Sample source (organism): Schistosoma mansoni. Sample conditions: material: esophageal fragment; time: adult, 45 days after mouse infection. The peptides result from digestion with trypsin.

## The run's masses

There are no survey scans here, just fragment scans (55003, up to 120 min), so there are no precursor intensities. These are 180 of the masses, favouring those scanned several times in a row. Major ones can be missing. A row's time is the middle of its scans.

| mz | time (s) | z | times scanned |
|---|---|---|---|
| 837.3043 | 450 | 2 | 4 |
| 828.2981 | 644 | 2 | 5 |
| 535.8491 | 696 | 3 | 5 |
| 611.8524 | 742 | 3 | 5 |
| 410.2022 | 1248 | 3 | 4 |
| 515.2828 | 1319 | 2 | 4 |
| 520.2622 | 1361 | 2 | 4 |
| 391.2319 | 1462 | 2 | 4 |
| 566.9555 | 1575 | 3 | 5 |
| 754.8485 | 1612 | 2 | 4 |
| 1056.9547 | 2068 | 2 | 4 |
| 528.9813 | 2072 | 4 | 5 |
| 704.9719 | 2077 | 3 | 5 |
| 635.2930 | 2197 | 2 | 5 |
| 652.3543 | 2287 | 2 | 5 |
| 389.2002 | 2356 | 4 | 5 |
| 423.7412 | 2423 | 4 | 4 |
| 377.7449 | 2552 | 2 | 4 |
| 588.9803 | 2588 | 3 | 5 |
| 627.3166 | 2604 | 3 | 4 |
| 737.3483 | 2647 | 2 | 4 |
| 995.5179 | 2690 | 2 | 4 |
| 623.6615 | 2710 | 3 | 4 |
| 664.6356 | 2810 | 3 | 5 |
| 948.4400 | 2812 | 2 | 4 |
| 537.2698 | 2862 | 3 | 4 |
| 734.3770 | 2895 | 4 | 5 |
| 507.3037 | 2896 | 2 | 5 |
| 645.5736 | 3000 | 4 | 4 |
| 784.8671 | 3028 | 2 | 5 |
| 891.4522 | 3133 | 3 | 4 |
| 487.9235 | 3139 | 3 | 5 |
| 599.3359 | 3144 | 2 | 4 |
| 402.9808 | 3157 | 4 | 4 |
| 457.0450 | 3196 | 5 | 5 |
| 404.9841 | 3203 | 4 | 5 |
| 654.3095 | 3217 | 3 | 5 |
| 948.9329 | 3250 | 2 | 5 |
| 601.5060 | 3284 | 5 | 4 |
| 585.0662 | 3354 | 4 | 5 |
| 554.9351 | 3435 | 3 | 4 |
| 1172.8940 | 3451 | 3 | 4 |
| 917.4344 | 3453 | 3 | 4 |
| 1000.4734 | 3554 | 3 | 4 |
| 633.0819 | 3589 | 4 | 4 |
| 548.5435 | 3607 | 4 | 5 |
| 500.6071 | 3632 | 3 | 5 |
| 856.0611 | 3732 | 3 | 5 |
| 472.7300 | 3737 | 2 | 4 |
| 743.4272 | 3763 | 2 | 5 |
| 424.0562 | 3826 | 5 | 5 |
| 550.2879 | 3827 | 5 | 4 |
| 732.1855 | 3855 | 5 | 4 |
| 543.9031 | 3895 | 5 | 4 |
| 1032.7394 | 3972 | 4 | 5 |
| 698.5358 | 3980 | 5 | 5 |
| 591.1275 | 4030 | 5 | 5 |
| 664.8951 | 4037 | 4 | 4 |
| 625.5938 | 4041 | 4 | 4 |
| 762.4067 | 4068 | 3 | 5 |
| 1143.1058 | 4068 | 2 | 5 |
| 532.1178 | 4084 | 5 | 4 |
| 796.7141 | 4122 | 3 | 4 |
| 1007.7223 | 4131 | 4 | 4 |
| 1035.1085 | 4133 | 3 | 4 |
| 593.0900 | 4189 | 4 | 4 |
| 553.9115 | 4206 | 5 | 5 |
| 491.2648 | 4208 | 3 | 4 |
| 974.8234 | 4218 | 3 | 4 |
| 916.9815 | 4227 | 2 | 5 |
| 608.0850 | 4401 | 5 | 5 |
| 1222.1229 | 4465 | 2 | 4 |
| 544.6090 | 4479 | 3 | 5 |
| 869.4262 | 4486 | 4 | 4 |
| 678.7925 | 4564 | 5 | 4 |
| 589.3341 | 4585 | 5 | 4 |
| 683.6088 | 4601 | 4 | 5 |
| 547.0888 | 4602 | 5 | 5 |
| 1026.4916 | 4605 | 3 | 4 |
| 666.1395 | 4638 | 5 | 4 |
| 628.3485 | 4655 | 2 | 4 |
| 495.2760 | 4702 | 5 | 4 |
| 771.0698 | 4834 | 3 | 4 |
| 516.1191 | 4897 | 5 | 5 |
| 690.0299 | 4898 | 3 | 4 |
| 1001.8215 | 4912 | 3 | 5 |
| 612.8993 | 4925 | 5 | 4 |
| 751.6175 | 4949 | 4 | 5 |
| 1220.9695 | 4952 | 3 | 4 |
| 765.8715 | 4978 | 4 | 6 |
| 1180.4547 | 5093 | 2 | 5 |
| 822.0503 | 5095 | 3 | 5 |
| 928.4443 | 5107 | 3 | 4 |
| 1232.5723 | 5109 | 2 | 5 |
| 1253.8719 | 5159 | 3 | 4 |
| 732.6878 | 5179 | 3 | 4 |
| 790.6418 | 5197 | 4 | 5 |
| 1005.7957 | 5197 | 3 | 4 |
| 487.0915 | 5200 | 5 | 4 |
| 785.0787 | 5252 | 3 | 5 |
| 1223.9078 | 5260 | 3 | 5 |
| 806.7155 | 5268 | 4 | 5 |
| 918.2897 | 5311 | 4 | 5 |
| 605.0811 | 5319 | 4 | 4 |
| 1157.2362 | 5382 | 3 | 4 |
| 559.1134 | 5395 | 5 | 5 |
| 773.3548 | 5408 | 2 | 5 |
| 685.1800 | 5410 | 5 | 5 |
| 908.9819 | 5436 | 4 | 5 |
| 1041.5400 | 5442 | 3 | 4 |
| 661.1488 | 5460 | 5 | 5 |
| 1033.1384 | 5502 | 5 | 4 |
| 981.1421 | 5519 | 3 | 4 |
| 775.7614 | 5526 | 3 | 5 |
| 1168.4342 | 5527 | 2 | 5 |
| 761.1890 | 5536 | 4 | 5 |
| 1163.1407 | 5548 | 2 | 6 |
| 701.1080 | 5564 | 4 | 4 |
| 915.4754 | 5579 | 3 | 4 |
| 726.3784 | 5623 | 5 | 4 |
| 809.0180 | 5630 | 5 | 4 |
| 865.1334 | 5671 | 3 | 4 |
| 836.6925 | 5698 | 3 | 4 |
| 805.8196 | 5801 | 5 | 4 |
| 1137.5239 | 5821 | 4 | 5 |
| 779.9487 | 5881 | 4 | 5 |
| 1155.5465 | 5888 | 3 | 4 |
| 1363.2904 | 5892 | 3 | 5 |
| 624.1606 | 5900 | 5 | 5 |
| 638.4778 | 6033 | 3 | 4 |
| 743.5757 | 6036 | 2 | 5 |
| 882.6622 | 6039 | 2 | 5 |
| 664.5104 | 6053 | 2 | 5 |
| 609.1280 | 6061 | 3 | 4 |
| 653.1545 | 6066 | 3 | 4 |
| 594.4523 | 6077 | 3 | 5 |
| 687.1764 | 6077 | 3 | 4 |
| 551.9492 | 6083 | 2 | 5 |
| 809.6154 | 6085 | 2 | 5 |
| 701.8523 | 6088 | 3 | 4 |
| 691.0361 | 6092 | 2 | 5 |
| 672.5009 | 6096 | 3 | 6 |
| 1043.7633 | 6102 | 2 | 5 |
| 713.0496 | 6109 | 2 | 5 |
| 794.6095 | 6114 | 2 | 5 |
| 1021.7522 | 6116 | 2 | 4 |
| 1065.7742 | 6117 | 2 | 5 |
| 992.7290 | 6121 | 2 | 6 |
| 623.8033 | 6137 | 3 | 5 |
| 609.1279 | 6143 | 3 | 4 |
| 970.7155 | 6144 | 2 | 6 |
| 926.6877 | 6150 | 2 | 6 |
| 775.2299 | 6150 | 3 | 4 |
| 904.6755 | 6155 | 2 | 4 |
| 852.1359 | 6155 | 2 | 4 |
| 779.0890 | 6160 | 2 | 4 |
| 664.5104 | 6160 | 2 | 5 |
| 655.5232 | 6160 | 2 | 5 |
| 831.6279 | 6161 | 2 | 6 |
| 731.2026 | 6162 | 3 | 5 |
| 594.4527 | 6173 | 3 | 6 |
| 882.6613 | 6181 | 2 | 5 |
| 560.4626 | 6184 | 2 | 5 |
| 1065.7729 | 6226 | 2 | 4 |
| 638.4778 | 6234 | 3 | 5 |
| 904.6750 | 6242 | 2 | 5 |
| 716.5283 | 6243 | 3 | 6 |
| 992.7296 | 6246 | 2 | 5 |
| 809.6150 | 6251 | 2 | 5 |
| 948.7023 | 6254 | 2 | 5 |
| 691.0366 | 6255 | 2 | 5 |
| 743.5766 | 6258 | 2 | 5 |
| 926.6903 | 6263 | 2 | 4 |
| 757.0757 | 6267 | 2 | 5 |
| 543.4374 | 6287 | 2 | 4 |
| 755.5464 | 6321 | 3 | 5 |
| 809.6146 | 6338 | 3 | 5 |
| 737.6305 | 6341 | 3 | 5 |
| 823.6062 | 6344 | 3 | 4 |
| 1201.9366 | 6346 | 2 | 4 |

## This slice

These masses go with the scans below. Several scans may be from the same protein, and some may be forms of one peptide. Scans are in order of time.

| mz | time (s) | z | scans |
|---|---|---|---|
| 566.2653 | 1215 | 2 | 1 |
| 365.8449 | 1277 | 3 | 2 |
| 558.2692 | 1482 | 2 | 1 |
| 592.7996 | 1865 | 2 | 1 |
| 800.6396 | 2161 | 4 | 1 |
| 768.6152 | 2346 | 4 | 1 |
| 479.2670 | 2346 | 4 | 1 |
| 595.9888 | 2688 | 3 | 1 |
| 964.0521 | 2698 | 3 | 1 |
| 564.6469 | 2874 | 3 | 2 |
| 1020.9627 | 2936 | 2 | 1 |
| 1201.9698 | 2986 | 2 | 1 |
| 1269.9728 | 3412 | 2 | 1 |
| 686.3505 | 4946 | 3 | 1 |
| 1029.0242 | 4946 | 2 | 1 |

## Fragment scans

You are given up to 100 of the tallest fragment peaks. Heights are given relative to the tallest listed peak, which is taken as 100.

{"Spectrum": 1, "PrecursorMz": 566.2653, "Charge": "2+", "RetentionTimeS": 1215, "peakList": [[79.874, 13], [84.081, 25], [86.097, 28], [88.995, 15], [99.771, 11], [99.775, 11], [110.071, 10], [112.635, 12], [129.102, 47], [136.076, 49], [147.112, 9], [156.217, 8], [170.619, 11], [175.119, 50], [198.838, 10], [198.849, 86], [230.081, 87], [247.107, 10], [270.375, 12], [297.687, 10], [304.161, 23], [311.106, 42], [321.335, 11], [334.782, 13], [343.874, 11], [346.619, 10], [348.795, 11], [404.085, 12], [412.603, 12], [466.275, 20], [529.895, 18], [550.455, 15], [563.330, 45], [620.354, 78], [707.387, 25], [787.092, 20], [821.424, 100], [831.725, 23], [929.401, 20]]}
Leading candidate: YM[+15.9949]NSGPPPPR - almost certain, 99%
Source protein: Putative rna binding motif protein 4,lark (G4V7B4)
What each peak is:
imm Y: 136.08
y1: 175.12
b2-CH4SO: 247.11
b2: 311.11
y4: 466.28
y5: 563.33
y6: 620.35
y7: 707.39
y8: 821.42

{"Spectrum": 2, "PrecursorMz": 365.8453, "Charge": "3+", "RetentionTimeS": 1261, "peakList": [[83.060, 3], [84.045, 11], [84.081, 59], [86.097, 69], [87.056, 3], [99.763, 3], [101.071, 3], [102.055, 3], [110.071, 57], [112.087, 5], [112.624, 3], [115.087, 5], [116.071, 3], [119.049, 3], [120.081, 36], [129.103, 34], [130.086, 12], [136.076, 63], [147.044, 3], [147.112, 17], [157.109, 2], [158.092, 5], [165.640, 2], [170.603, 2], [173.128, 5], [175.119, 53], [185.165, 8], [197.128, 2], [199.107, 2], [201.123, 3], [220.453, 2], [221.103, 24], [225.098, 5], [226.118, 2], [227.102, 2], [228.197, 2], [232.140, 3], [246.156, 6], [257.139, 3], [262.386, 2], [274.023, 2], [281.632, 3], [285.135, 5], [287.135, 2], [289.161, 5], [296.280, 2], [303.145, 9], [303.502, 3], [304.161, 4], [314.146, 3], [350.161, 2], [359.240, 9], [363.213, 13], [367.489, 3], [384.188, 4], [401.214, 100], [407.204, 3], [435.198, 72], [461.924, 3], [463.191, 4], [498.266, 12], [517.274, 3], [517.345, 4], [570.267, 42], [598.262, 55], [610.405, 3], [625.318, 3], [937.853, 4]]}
Leading candidate: YRDYPPER - almost certain, 99%
Source protein: Putative rna binding motif protein 4,lark (G4V7B4)
What each peak is:
imm E-H2O: 84.05
imm E: 102.06
imm R-NH3: 112.09
imm Y: 136.08
y1-H2O: 157.11
y1-NH3: 158.09
y1: 175.12
int PE-CO: 199.11
int PE: 227.10
y2-NH3: 287.14
b2-NH3: 303.15
y2: 304.16
y3-NH3: 384.19
y3: 401.21
a3: 407.20
b3: 435.20
y4: 498.27
a4: 570.27
b4: 598.26

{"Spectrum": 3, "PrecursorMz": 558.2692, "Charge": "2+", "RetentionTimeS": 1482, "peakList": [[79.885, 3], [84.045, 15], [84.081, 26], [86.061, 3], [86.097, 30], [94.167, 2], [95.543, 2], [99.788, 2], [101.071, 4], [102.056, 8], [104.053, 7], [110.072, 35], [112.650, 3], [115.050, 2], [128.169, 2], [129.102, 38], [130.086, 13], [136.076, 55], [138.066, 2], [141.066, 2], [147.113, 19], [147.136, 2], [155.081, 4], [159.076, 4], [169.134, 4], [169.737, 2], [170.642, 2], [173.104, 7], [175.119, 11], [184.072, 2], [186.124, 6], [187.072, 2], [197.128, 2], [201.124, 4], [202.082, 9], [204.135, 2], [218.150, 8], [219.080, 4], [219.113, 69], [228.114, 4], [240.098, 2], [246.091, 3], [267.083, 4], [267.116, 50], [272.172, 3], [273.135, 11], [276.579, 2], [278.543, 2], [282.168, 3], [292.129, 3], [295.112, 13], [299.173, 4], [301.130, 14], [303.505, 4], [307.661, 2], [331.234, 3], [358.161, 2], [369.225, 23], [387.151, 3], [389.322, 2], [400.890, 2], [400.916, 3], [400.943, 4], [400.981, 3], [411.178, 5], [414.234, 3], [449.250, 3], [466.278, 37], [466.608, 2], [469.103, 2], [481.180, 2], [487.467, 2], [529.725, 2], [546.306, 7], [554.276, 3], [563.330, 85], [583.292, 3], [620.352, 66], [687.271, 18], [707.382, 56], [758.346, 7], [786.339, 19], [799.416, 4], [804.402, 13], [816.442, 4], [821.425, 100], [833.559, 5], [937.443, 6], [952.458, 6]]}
Compared with scan 1, the neutral mass is about 15.99 Da lighter. Recurring here: scan 1's y1, y4, y5, y6, y7 and y8. Shifted by that mass: that scan's b2 to 295.11.
Leading candidate: YMNSGPPPPR - almost certain, 99%
Source protein: Putative rna binding motif protein 4,lark (G4V7B4)
What each peak is:
imm M: 104.05
imm Y: 136.08
int GP: 155.08
y1: 175.12
int NS-H2O: 184.07
int NS: 202.08
int MN: 246.09
a2: 267.12
y2: 272.17
y5^2+: 282.17
b2: 295.11
y3: 369.23
y4-NH3: 449.25
y4: 466.28
y5-NH3: 546.31
y5: 563.33
y6: 620.35
y7: 707.38
y8-NH3: 804.40
y8: 821.43
Further peaks fit a co-eluting peptide: HYQEEVLAK (2+, m/z 558.79): y1 147.11, y2 218.15, b2 301.13, y3 331.23, b5 687.27, b6 786.34, y7 816.44

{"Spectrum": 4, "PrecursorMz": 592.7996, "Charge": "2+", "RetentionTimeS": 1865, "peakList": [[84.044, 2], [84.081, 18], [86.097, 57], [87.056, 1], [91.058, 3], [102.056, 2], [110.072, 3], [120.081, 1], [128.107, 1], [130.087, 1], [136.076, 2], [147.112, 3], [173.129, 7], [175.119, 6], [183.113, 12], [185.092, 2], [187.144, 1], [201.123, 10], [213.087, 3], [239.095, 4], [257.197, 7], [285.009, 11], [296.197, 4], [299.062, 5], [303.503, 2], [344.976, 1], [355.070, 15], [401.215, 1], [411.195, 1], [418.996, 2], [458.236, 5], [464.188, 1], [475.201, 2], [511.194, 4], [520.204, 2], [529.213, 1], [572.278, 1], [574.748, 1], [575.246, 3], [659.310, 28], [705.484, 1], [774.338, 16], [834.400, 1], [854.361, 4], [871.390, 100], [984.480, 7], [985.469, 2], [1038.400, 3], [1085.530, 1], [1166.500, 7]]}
Leading candidate: VTIPDSNGPER - almost certain, 99%
Source protein: Putative heterogeneous nuclear ribonucleoprotein k (G4VAG9)
What each peak is:
imm E-H2O: 84.04
imm L/I: 86.10
imm N: 87.06
imm E: 102.06
a2: 173.13
y1: 175.12
b2-H2O: 183.11
int PD-CO: 185.09
b2: 201.12
int PD: 213.09
b3-H2O: 296.20
y3: 401.22
y4: 458.24
y5: 572.28
y6: 659.31
y7: 774.34
y8-NH3: 854.36
y8: 871.39
y9: 984.48
y10: 1085.53

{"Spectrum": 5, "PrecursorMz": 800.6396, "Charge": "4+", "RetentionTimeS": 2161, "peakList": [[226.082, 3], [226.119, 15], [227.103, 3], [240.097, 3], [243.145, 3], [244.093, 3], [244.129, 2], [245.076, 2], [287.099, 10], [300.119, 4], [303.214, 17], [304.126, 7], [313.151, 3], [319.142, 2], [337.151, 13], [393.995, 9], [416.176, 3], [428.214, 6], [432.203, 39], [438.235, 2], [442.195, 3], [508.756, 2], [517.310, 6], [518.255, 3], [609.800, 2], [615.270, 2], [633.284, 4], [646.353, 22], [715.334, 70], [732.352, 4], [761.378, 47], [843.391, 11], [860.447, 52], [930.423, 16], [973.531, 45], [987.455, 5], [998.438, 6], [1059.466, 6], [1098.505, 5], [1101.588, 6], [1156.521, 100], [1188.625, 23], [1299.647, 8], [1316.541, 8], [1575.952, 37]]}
Leading candidate: ENKPSDKPNTEEVNTAEQSQLVDEVDRK - highly likely, 90%
Source protein: Putative leucine-rich repeat-containing protein (G4VF95)
What each peak is:
b2-H2O: 226.08
b4-H2O^2+: 226.12
b2: 244.09
int PSD: 300.12
y2: 303.21
int PNT: 313.15
int NTAE: 416.18
int KPSD: 428.21
int PNTE: 442.20
y4: 517.31
y5: 646.35
y6: 761.38
y7: 860.45
y8: 973.53
y9: 1101.59
y10: 1188.63
y11-NH3: 1299.65

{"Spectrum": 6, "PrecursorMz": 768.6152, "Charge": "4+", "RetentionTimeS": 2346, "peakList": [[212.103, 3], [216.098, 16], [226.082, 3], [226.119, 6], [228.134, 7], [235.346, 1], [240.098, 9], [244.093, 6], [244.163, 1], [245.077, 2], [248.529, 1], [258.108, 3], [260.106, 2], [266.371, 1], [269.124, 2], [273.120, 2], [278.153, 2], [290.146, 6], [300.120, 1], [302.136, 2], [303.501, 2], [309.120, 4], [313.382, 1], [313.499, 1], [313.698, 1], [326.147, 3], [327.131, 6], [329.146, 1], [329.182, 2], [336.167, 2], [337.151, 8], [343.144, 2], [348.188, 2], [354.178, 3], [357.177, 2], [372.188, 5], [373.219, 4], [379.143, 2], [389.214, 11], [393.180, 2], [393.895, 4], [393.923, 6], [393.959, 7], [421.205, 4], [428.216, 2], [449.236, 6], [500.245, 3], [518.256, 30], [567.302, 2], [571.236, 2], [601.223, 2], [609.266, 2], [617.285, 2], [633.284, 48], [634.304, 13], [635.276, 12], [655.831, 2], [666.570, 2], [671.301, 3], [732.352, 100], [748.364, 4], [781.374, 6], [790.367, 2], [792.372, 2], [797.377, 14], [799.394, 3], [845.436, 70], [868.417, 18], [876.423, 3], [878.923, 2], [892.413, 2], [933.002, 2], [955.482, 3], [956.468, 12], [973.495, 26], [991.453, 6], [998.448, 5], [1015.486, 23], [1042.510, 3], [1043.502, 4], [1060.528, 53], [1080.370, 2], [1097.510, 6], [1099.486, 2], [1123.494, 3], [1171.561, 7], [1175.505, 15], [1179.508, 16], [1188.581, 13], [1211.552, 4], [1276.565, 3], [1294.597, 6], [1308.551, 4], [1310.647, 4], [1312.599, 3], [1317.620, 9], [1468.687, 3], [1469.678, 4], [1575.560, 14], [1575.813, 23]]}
Against scan 5, this peptide measures about 128.10 Da lighter. Recurring here: that scan's b2. Shifted by that mass: that scan's y4 to 389.21 (y3 here), y5 to 518.26 (y4 here), y6 to 633.28 (y5 here), y7 to 732.35 (y6 here), y8 to 845.44 (y7 here).
Leading candidate: ENKPSDKPNTEEVNTAEQSQLVDEVDR - almost certain, 99%
Source protein: Putative leucine-rich repeat-containing protein (G4VF95)
What each peak is:
int PN: 212.10
a2: 216.10
b2-H2O: 226.08
b4-H2O^2+: 226.12
int EQ-H2O: 240.10
b2: 244.09
int DE: 245.08
int EQ: 258.11
y2-NH3: 273.12
y2: 290.15
int PSD: 300.12
int TAE: 302.14
int AEQ: 329.15
int SQL: 329.18
b3-H2O: 354.18
b3: 372.19
y3: 389.21
int KPSD: 428.22
y4-H2O: 500.25
y4: 518.26
int PNTEE: 571.24
y5: 633.28
b6: 671.30
y6: 732.35
b7: 799.39
y7: 845.44
y8-H2O: 955.48
y8-NH3: 956.47
y8: 973.50
y9-H2O: 1042.51
y9-NH3: 1043.50
y9: 1060.53
y10-NH3: 1171.56
y10: 1188.58
y11: 1317.62
b13: 1468.69
b13 13C: 1469.68

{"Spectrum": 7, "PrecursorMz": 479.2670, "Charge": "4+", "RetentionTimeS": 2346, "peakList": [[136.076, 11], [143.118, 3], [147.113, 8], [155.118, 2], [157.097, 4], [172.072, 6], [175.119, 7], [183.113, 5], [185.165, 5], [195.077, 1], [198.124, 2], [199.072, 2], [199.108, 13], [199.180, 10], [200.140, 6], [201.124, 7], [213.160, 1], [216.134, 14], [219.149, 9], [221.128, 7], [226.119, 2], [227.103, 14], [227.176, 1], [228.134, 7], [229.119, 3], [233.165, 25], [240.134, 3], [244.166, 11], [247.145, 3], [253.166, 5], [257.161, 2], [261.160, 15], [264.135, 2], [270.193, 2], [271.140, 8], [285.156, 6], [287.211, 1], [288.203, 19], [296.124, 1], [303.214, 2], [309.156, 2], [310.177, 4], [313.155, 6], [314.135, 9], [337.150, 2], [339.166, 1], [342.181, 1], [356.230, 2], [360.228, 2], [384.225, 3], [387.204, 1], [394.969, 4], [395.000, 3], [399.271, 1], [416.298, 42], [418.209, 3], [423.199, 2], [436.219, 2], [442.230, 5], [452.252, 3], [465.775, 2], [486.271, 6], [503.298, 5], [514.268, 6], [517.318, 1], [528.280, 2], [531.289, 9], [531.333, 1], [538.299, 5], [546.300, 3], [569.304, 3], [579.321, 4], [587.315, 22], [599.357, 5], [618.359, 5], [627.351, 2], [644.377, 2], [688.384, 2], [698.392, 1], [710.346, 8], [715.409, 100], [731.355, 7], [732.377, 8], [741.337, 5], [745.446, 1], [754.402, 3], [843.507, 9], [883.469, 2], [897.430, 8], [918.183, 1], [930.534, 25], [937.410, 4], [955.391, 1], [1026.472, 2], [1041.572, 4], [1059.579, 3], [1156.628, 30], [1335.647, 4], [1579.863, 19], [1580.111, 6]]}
Leading candidate: IFVGNLNPESKPSDLRK - almost certain, 99%
Source protein: Putative rna binding motif protein 4,lark (G4V7B4)
What each peak is:
y1: 147.11
int VG: 157.10
int GN: 172.07
int SK-H2O: 198.12
int PE-CO: 199.11
y3-NH3^2+: 200.14
int DL-CO: 201.12
int SK: 216.13
int FV-CO: 219.15
int PE: 227.10
int NL: 228.13
int DL: 229.12
a2: 233.17
int FV: 247.15
y4-H2O^2+: 257.16
b2: 261.16
int LR: 270.19
int VGN: 271.14
int GNL: 285.16
int PES-H2O: 296.12
y2: 303.21
int PES: 314.14
b3: 360.23
int VGNL: 384.23
y3-NH3: 399.27
y3: 416.30
int FVGN: 418.21
int PESK: 442.23
y8^2+: 465.78
a5: 503.30
b5-NH3: 514.27
b5: 531.29
int PSDLR: 569.30
y5: 618.36
b6-NH3: 627.35
b6: 644.38
y6: 715.41
y7: 843.51
y8: 930.53
y9-H2O: 1041.57
y9: 1059.58
y10: 1156.63

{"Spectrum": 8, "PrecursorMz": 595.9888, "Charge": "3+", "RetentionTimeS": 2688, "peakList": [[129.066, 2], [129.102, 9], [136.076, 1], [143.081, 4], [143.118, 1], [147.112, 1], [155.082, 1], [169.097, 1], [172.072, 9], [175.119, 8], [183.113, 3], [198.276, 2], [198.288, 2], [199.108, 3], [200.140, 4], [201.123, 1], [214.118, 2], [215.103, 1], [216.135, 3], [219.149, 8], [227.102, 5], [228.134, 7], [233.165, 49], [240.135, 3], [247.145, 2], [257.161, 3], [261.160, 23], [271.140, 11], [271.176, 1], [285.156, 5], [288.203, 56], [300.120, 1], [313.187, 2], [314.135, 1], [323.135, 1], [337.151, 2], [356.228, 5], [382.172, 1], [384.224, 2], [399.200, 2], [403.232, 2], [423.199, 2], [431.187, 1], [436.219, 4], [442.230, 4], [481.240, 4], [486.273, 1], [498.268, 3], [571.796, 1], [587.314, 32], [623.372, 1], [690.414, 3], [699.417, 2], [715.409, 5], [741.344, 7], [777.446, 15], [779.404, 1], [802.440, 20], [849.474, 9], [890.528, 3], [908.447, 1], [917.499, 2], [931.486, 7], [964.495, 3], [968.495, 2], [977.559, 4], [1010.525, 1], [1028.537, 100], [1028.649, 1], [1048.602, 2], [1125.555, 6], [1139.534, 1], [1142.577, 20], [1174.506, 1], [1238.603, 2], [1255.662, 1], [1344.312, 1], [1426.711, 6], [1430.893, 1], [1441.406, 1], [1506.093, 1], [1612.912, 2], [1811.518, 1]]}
Relative to scan 7, the neutral mass is about 128.09 Da lighter. Shared peaks include scan 7's b2. Moved by the same mass: scan 7's y2 to 175.12 (y1 here), y3 to 288.20 (y2 here), y6 to 587.31 (y5 here), y7 to 715.41 (y6 here), y8 to 802.44 (y7 here).
Leading candidate: IFVGNLNPESKPSDLR - almost certain, 99%
Source protein: Putative rna binding motif protein 4,lark (G4V7B4)
What each peak is:
int GN: 172.07
y1: 175.12
int PE-CO: 199.11
int NL-CO: 200.14
int SK: 216.14
int FV-CO: 219.15
int PE: 227.10
int NL: 228.13
a2: 233.17
int FV: 247.15
b2: 261.16
int VGN: 271.14
y2-NH3: 271.18
y5-H2O^2+: 285.16
y2: 288.20
int PSD: 300.12
int SKP: 313.19
int PES: 314.14
int VGNL: 384.22
int GNLN: 399.20
y3: 403.23
int PESK: 442.23
y10^2+: 571.80
y5: 587.31
y6: 715.41
y7: 802.44
y8: 931.49
y9-H2O: 1010.53
y9: 1028.54
y10-NH3: 1125.56
y10: 1142.58
y11: 1255.66
Further peaks fit a co-eluting peptide: AAASLSSTLLTR (2+, m/z 595.84): b2 143.08, b3 214.12, y6 690.41, y7 777.45, y8 890.53, y9 977.56, y10 1048.60

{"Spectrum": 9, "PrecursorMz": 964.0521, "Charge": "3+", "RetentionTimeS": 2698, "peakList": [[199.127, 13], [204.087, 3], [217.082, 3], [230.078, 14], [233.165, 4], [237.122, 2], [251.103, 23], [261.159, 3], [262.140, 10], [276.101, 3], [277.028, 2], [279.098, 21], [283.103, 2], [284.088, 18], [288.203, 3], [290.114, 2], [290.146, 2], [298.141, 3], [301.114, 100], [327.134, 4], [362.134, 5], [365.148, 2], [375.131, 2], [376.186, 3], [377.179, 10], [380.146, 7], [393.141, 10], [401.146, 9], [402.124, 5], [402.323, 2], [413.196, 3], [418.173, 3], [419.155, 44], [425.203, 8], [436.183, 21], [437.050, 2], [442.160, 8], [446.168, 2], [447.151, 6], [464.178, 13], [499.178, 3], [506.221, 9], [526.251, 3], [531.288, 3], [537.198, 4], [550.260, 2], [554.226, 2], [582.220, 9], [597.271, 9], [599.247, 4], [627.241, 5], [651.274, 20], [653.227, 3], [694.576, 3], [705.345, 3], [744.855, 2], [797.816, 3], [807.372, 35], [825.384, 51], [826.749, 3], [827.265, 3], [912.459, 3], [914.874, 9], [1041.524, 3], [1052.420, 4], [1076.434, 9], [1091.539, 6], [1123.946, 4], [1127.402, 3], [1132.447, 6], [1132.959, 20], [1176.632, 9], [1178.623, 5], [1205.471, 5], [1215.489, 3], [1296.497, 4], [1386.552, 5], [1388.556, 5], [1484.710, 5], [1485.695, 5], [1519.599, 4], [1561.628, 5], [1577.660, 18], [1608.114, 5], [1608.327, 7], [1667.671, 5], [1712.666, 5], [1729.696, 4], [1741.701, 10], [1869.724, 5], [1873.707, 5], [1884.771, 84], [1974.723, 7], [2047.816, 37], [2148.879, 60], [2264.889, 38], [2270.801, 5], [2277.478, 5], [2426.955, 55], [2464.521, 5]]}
Leading candidate: ANDYYDTYGSYSSGNYEDYRESDR - highly likely, 90%
Source protein: Putative rna binding motif protein 4,lark (G4V7B4)
What each peak is:
int DT: 217.08
int ND: 230.08
int SY: 251.10
int DY: 279.10
b3-H2O: 283.10
b3-NH3: 284.09
y2: 290.15
b3: 301.11
int YY: 327.13
int YDT-H2O: 362.13
y3: 377.18
int YDT: 380.15
int NDY: 393.14
y6^2+: 413.20
a4: 436.18
int DYY: 442.16
b4-H2O: 446.17
b4-NH3: 447.15
b4: 464.18
y4: 506.22
a5: 599.25
b5: 627.24
y6-H2O: 807.37
y6: 825.38
y8-NH3: 1052.42
y19-NH3^2+: 1123.95
y19^2+: 1132.45
y20-NH3^2+: 1205.47
y9-NH3: 1215.49
y11-NH3: 1386.55
y13: 1577.66
y16: 1884.77
y17: 2047.82
y18: 2148.88
y20: 2426.96

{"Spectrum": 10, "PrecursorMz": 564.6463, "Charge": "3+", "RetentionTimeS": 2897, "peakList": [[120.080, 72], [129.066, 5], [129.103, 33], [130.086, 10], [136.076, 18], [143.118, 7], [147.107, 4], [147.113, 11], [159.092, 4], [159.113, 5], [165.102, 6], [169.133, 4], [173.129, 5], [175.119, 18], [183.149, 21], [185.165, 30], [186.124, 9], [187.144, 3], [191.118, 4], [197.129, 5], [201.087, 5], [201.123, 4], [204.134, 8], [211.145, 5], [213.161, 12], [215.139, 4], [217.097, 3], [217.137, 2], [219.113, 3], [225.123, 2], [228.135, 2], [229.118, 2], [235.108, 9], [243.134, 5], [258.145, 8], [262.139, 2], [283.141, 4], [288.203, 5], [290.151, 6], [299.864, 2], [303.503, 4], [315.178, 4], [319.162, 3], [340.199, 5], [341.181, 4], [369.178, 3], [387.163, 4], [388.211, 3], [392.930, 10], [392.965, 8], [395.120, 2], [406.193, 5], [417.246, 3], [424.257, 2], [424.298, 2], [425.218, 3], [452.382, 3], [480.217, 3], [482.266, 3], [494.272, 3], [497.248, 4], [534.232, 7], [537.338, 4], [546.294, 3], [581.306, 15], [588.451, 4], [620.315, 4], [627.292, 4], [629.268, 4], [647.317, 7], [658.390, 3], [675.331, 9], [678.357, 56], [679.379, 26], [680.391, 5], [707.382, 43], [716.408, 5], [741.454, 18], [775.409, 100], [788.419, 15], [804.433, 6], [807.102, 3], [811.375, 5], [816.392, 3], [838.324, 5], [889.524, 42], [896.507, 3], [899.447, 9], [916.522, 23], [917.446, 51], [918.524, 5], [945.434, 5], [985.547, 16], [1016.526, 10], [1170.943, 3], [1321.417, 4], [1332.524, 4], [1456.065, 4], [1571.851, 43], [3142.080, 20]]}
Leading candidate: GPARDPLPLPPSVGYR - almost certain, 99%
Source protein: Putative rna binding motif protein 4,lark (G4V7B4)
What each peak is:
imm Y: 136.08
y1: 175.12
int PSVG: 341.18
y7^2+: 388.21
b5-NH3: 480.22
y4: 494.27
b5: 497.25
y5: 581.31
y6: 678.36
b7: 707.38
y7: 775.41
b8: 804.43
y9: 985.55

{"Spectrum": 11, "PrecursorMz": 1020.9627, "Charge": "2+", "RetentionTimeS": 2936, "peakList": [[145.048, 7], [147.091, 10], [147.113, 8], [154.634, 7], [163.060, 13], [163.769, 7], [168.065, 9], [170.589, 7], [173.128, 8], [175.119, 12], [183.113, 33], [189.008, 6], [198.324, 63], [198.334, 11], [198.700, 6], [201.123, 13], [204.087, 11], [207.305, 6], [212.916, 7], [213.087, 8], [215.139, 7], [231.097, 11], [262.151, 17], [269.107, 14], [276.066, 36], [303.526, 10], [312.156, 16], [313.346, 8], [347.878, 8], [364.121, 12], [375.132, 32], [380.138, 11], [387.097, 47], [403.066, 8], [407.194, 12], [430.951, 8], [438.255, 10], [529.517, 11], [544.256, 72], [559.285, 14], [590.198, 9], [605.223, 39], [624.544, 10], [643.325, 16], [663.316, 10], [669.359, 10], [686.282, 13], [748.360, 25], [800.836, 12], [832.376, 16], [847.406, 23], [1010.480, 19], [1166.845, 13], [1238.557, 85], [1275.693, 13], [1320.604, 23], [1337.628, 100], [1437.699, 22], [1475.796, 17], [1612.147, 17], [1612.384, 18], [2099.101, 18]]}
Leading candidate: VTEC[+57.0215]DVVNNYGFVHMEK - almost certain, 99%
Source protein: Putative rna binding motif protein 4,lark (G4V7B4)
What each peak is:
y1: 147.11
a2: 173.13
b2-H2O: 183.11
b2: 201.12
int TE-H2O: 213.09
int TE: 231.10
int HM: 269.11
int C[+57.0215]D: 276.07
b3-H2O: 312.16
int C[+57.0215]DV: 375.13
y3: 407.19
y4: 544.26
b5: 605.22
y5: 643.33
b6-H2O: 686.28
y7: 847.41
y8: 1010.48
y10: 1238.56
y11-NH3: 1320.60
y11: 1337.63

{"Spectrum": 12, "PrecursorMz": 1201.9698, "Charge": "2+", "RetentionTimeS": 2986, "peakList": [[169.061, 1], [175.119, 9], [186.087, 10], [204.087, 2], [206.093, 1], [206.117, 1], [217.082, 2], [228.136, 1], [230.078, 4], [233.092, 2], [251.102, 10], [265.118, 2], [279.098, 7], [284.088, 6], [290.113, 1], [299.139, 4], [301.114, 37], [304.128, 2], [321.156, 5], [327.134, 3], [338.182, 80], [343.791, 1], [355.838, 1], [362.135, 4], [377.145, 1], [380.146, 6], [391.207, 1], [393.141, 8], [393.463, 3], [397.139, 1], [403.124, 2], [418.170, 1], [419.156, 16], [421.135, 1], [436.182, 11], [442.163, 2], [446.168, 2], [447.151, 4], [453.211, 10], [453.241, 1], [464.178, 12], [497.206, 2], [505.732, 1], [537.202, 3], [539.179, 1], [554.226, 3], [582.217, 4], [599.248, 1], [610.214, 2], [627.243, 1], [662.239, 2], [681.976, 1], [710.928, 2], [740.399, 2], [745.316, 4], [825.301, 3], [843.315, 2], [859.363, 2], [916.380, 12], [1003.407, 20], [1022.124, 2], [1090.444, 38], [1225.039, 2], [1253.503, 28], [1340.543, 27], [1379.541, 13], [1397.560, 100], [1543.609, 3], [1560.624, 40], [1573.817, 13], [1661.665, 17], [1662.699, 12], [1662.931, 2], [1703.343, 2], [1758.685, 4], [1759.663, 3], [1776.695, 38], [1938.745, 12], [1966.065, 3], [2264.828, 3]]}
Against scan 9, the neutral mass is about 487.21 Da lighter. Recurring here: scan 9's b3, b4 and b5. Shifted by that mass: scan 9's y6 to 338.18 (y2 here), y13 to 1090.44 (y9 here), y16 to 1397.56 (y12 here), y17 to 1560.62 (y13 here), y18 to 1661.67 (y14 here).
Leading candidate: ANDYYDTYGSYSSGNYEDYR - almost certain, 99%
Source protein: Putative rna binding motif protein 4,lark (G4V7B4)
What each peak is:
b2-NH3: 169.06
y1: 175.12
b2: 186.09
int DT: 217.08
int ND: 230.08
int SY-H2O: 233.09
int SY: 251.10
int TY: 265.12
int DY: 279.10
b3-NH3: 284.09
int YY-CO: 299.14
b3: 301.11
y2-NH3: 321.16
int YY: 327.13
y2: 338.18
int YDT-H2O: 362.14
int YDT: 380.15
int NDY: 393.14
y3-NH3: 436.18
int DYY: 442.16
b4-H2O: 446.17
b4-NH3: 447.15
y3: 453.21
b4: 464.18
a5: 599.25
b5-NH3: 610.21
b5: 627.24
y5: 745.32
b7-H2O: 825.30
b7: 843.32
y6: 859.36
y7: 916.38
y8: 1003.41
y9: 1090.44
y10: 1253.50
y11: 1340.54
y12-H2O: 1379.54
y12: 1397.56
y13-NH3: 1543.61
y13: 1560.62
y14: 1661.67
y15-H2O: 1758.69
y15-NH3: 1759.66
y15: 1776.70

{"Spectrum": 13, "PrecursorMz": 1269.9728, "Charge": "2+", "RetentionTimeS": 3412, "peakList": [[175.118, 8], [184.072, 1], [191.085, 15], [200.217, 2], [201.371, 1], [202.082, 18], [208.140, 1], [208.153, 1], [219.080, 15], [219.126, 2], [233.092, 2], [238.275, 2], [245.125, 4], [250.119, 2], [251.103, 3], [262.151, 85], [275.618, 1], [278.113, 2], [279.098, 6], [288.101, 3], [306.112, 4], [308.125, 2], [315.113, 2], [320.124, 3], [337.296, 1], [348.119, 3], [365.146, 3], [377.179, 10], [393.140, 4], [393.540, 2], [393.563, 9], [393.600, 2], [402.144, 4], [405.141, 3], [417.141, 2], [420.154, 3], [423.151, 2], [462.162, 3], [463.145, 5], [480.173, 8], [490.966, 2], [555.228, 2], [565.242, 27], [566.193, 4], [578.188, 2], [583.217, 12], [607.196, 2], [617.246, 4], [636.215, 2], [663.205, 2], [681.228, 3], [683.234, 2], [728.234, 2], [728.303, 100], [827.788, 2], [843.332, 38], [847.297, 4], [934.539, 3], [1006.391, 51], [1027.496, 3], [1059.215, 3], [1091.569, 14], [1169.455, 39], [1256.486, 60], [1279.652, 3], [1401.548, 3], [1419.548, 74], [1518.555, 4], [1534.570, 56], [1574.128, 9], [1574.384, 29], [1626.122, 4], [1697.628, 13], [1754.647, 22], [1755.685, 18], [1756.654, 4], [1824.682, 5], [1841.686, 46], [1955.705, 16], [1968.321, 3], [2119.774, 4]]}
Leading candidate: SMSNYDSGYDYSYYDYGMDSR - almost certain, 99%
Source protein: Putative rna binding motif protein 4,lark (G4V7B4)
What each peak is:
y1: 175.12
int SN-H2O: 184.07
a2: 191.09
int SN: 202.08
b2: 219.08
int YS-H2O: 233.09
y2-NH3: 245.13
int YS: 251.10
y2: 262.15
a3: 278.11
int YD: 279.10
b3-H2O: 288.10
b3: 306.11
int SGY: 308.13
int SNY: 365.15
y3: 377.18
int NYD: 393.14
b4-H2O: 402.14
b4: 420.15
int YDSG: 423.15
int SNYD: 480.17
y5: 565.24
b5-NH3: 566.19
b5: 583.22
b6-NH3: 681.23
y6: 728.30
y7: 843.33
y8: 1006.39
y9: 1169.46
y10: 1256.49
y11-H2O: 1401.55
y11: 1419.55
y12: 1534.57
y13: 1697.63
y14: 1754.65
y15-NH3: 1824.68
y15: 1841.69
y17: 2119.77

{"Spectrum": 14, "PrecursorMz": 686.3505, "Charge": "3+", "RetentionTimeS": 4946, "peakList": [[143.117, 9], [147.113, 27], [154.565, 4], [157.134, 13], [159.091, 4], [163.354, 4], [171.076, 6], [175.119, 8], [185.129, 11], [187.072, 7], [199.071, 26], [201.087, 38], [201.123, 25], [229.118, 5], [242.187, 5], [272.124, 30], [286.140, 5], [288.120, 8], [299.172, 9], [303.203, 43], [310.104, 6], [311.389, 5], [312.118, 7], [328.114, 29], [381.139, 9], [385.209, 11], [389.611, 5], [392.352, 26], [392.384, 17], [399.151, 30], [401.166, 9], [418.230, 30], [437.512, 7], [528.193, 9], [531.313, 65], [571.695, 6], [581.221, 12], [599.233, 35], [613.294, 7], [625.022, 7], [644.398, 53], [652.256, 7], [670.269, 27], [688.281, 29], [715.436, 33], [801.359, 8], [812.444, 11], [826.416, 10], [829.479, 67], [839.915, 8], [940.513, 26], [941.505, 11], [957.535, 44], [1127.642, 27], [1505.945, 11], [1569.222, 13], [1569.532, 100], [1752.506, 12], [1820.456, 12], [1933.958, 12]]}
Leading candidate: ESEAEAAIEGLQNAILDGVK - almost certain, 99%
Source protein: Putative rna binding motif protein 4,lark (G4V7B4)
What each peak is:
y1: 147.11
int AI-CO: 157.13
int AI: 185.13
int EG: 187.07
b2-H2O: 199.07
int EA: 201.09
int LD-CO: 201.12
int LD: 229.12
int AEA: 272.12
int LDG: 286.14
int SEA: 288.12
int GLQ: 299.17
y3: 303.20
b3-H2O: 328.11
int EAAI: 385.21
b4-H2O: 399.15
int EAEA: 401.17
y4: 418.23
b5-H2O: 528.19
y5: 531.31
b6-H2O: 599.23
y6: 644.40
b7-H2O: 670.27
b7: 688.28
y7: 715.44
b8: 801.36
y8-NH3: 812.44
y8: 829.48
y9-NH3: 940.51
y9: 957.54
y11: 1127.64

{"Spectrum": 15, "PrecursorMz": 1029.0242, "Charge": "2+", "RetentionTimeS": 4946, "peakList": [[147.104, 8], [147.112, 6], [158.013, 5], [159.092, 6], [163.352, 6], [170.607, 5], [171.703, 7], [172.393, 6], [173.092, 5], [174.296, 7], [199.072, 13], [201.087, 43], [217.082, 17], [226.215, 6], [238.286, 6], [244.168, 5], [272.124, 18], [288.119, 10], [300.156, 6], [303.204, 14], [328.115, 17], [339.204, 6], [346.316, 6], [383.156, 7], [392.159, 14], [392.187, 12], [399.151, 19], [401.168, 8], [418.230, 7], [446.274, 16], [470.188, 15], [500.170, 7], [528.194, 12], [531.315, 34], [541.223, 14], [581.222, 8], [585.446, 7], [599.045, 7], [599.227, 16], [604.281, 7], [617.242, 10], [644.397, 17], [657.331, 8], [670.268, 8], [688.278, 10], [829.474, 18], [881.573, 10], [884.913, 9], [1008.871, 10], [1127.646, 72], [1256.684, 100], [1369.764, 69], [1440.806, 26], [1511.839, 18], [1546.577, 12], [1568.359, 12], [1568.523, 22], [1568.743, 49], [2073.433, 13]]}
The same neutral mass as scan 14, at another charge and at about the same time. Shared peaks include that scan's b7, y1, y3, y4, y5, y6, y8 and y11.
Leading candidate: ESEAEAAIEGLQNAILDGVK - almost certain, 99%
Source protein: Putative rna binding motif protein 4,lark (G4V7B4)
What each peak is:
y1: 147.11
int EA-CO: 173.09
b2-H2O: 199.07
int EA: 201.09
b2: 217.08
int AEA: 272.12
int SEA: 288.12
int IEG: 300.16
y3: 303.20
b3-H2O: 328.12
b4-H2O: 399.15
int EAEA: 401.17
y4: 418.23
b5-H2O: 528.19
y5: 531.32
b6-H2O: 599.23
b6: 617.24
y6: 644.40
b7-H2O: 670.27
b7: 688.28
y8: 829.47
y11: 1127.65
y12: 1256.68
y13: 1369.76
y14: 1440.81
y15: 1511.84

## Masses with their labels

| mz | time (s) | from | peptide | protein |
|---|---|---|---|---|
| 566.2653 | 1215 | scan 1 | YM[+15.9949]NSGPPPPR | Putative rna binding motif protein 4,lark (G4V7B4) |
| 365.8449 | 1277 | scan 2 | YRDYPPER | Putative rna binding motif protein 4,lark (G4V7B4) |
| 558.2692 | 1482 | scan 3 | YMNSGPPPPR | Putative rna binding motif protein 4,lark (G4V7B4) |
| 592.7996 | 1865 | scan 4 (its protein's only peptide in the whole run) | VTIPDSNGPER | Putative heterogeneous nuclear ribonucleoprotein k (G4VAG9) (rests on one peptide) |
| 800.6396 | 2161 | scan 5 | ENKPSDKPNTEEVNTAEQSQLVDEVDRK | Putative leucine-rich repeat-containing protein (G4VF95) |
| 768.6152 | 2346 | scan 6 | ENKPSDKPNTEEVNTAEQSQLVDEVDR | Putative leucine-rich repeat-containing protein (G4VF95) |
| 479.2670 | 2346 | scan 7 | IFVGNLNPESKPSDLRK | Putative rna binding motif protein 4,lark (G4V7B4) |
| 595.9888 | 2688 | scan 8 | IFVGNLNPESKPSDLR | Putative rna binding motif protein 4,lark (G4V7B4) |
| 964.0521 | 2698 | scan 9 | ANDYYDTYGSYSSGNYEDYRESDR | Putative rna binding motif protein 4,lark (G4V7B4) |
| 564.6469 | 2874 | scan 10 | GPARDPLPLPPSVGYR | Putative rna binding motif protein 4,lark (G4V7B4) |
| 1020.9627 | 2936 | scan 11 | VTEC[+57.0215]DVVNNYGFVHMEK | Putative rna binding motif protein 4,lark (G4V7B4) |
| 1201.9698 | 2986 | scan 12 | ANDYYDTYGSYSSGNYEDYR | Putative rna binding motif protein 4,lark (G4V7B4) |
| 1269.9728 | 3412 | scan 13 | SMSNYDSGYDYSYYDYGMDSR | Putative rna binding motif protein 4,lark (G4V7B4) |
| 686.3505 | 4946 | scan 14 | ESEAEAAIEGLQNAILDGVK | Putative rna binding motif protein 4,lark (G4V7B4) |
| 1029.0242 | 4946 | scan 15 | ESEAEAAIEGLQNAILDGVK | Putative rna binding motif protein 4,lark (G4V7B4) |

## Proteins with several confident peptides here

- Scans 1, 2, 3, 7, 8, 9, 10, 11, 12, 13, 14 and 15: 10 peptides of Putative rna binding motif protein 4,lark (G4V7B4). These scans cover residues 4-20, 28-64, 89-96, 104-113, 167-182 and 228-272 of its 286 residues.
- Scans 5 and 6: 2 peptides of Putative leucine-rich repeat-containing protein (G4VF95). These scans cover residues 499-526 of its 574 residues.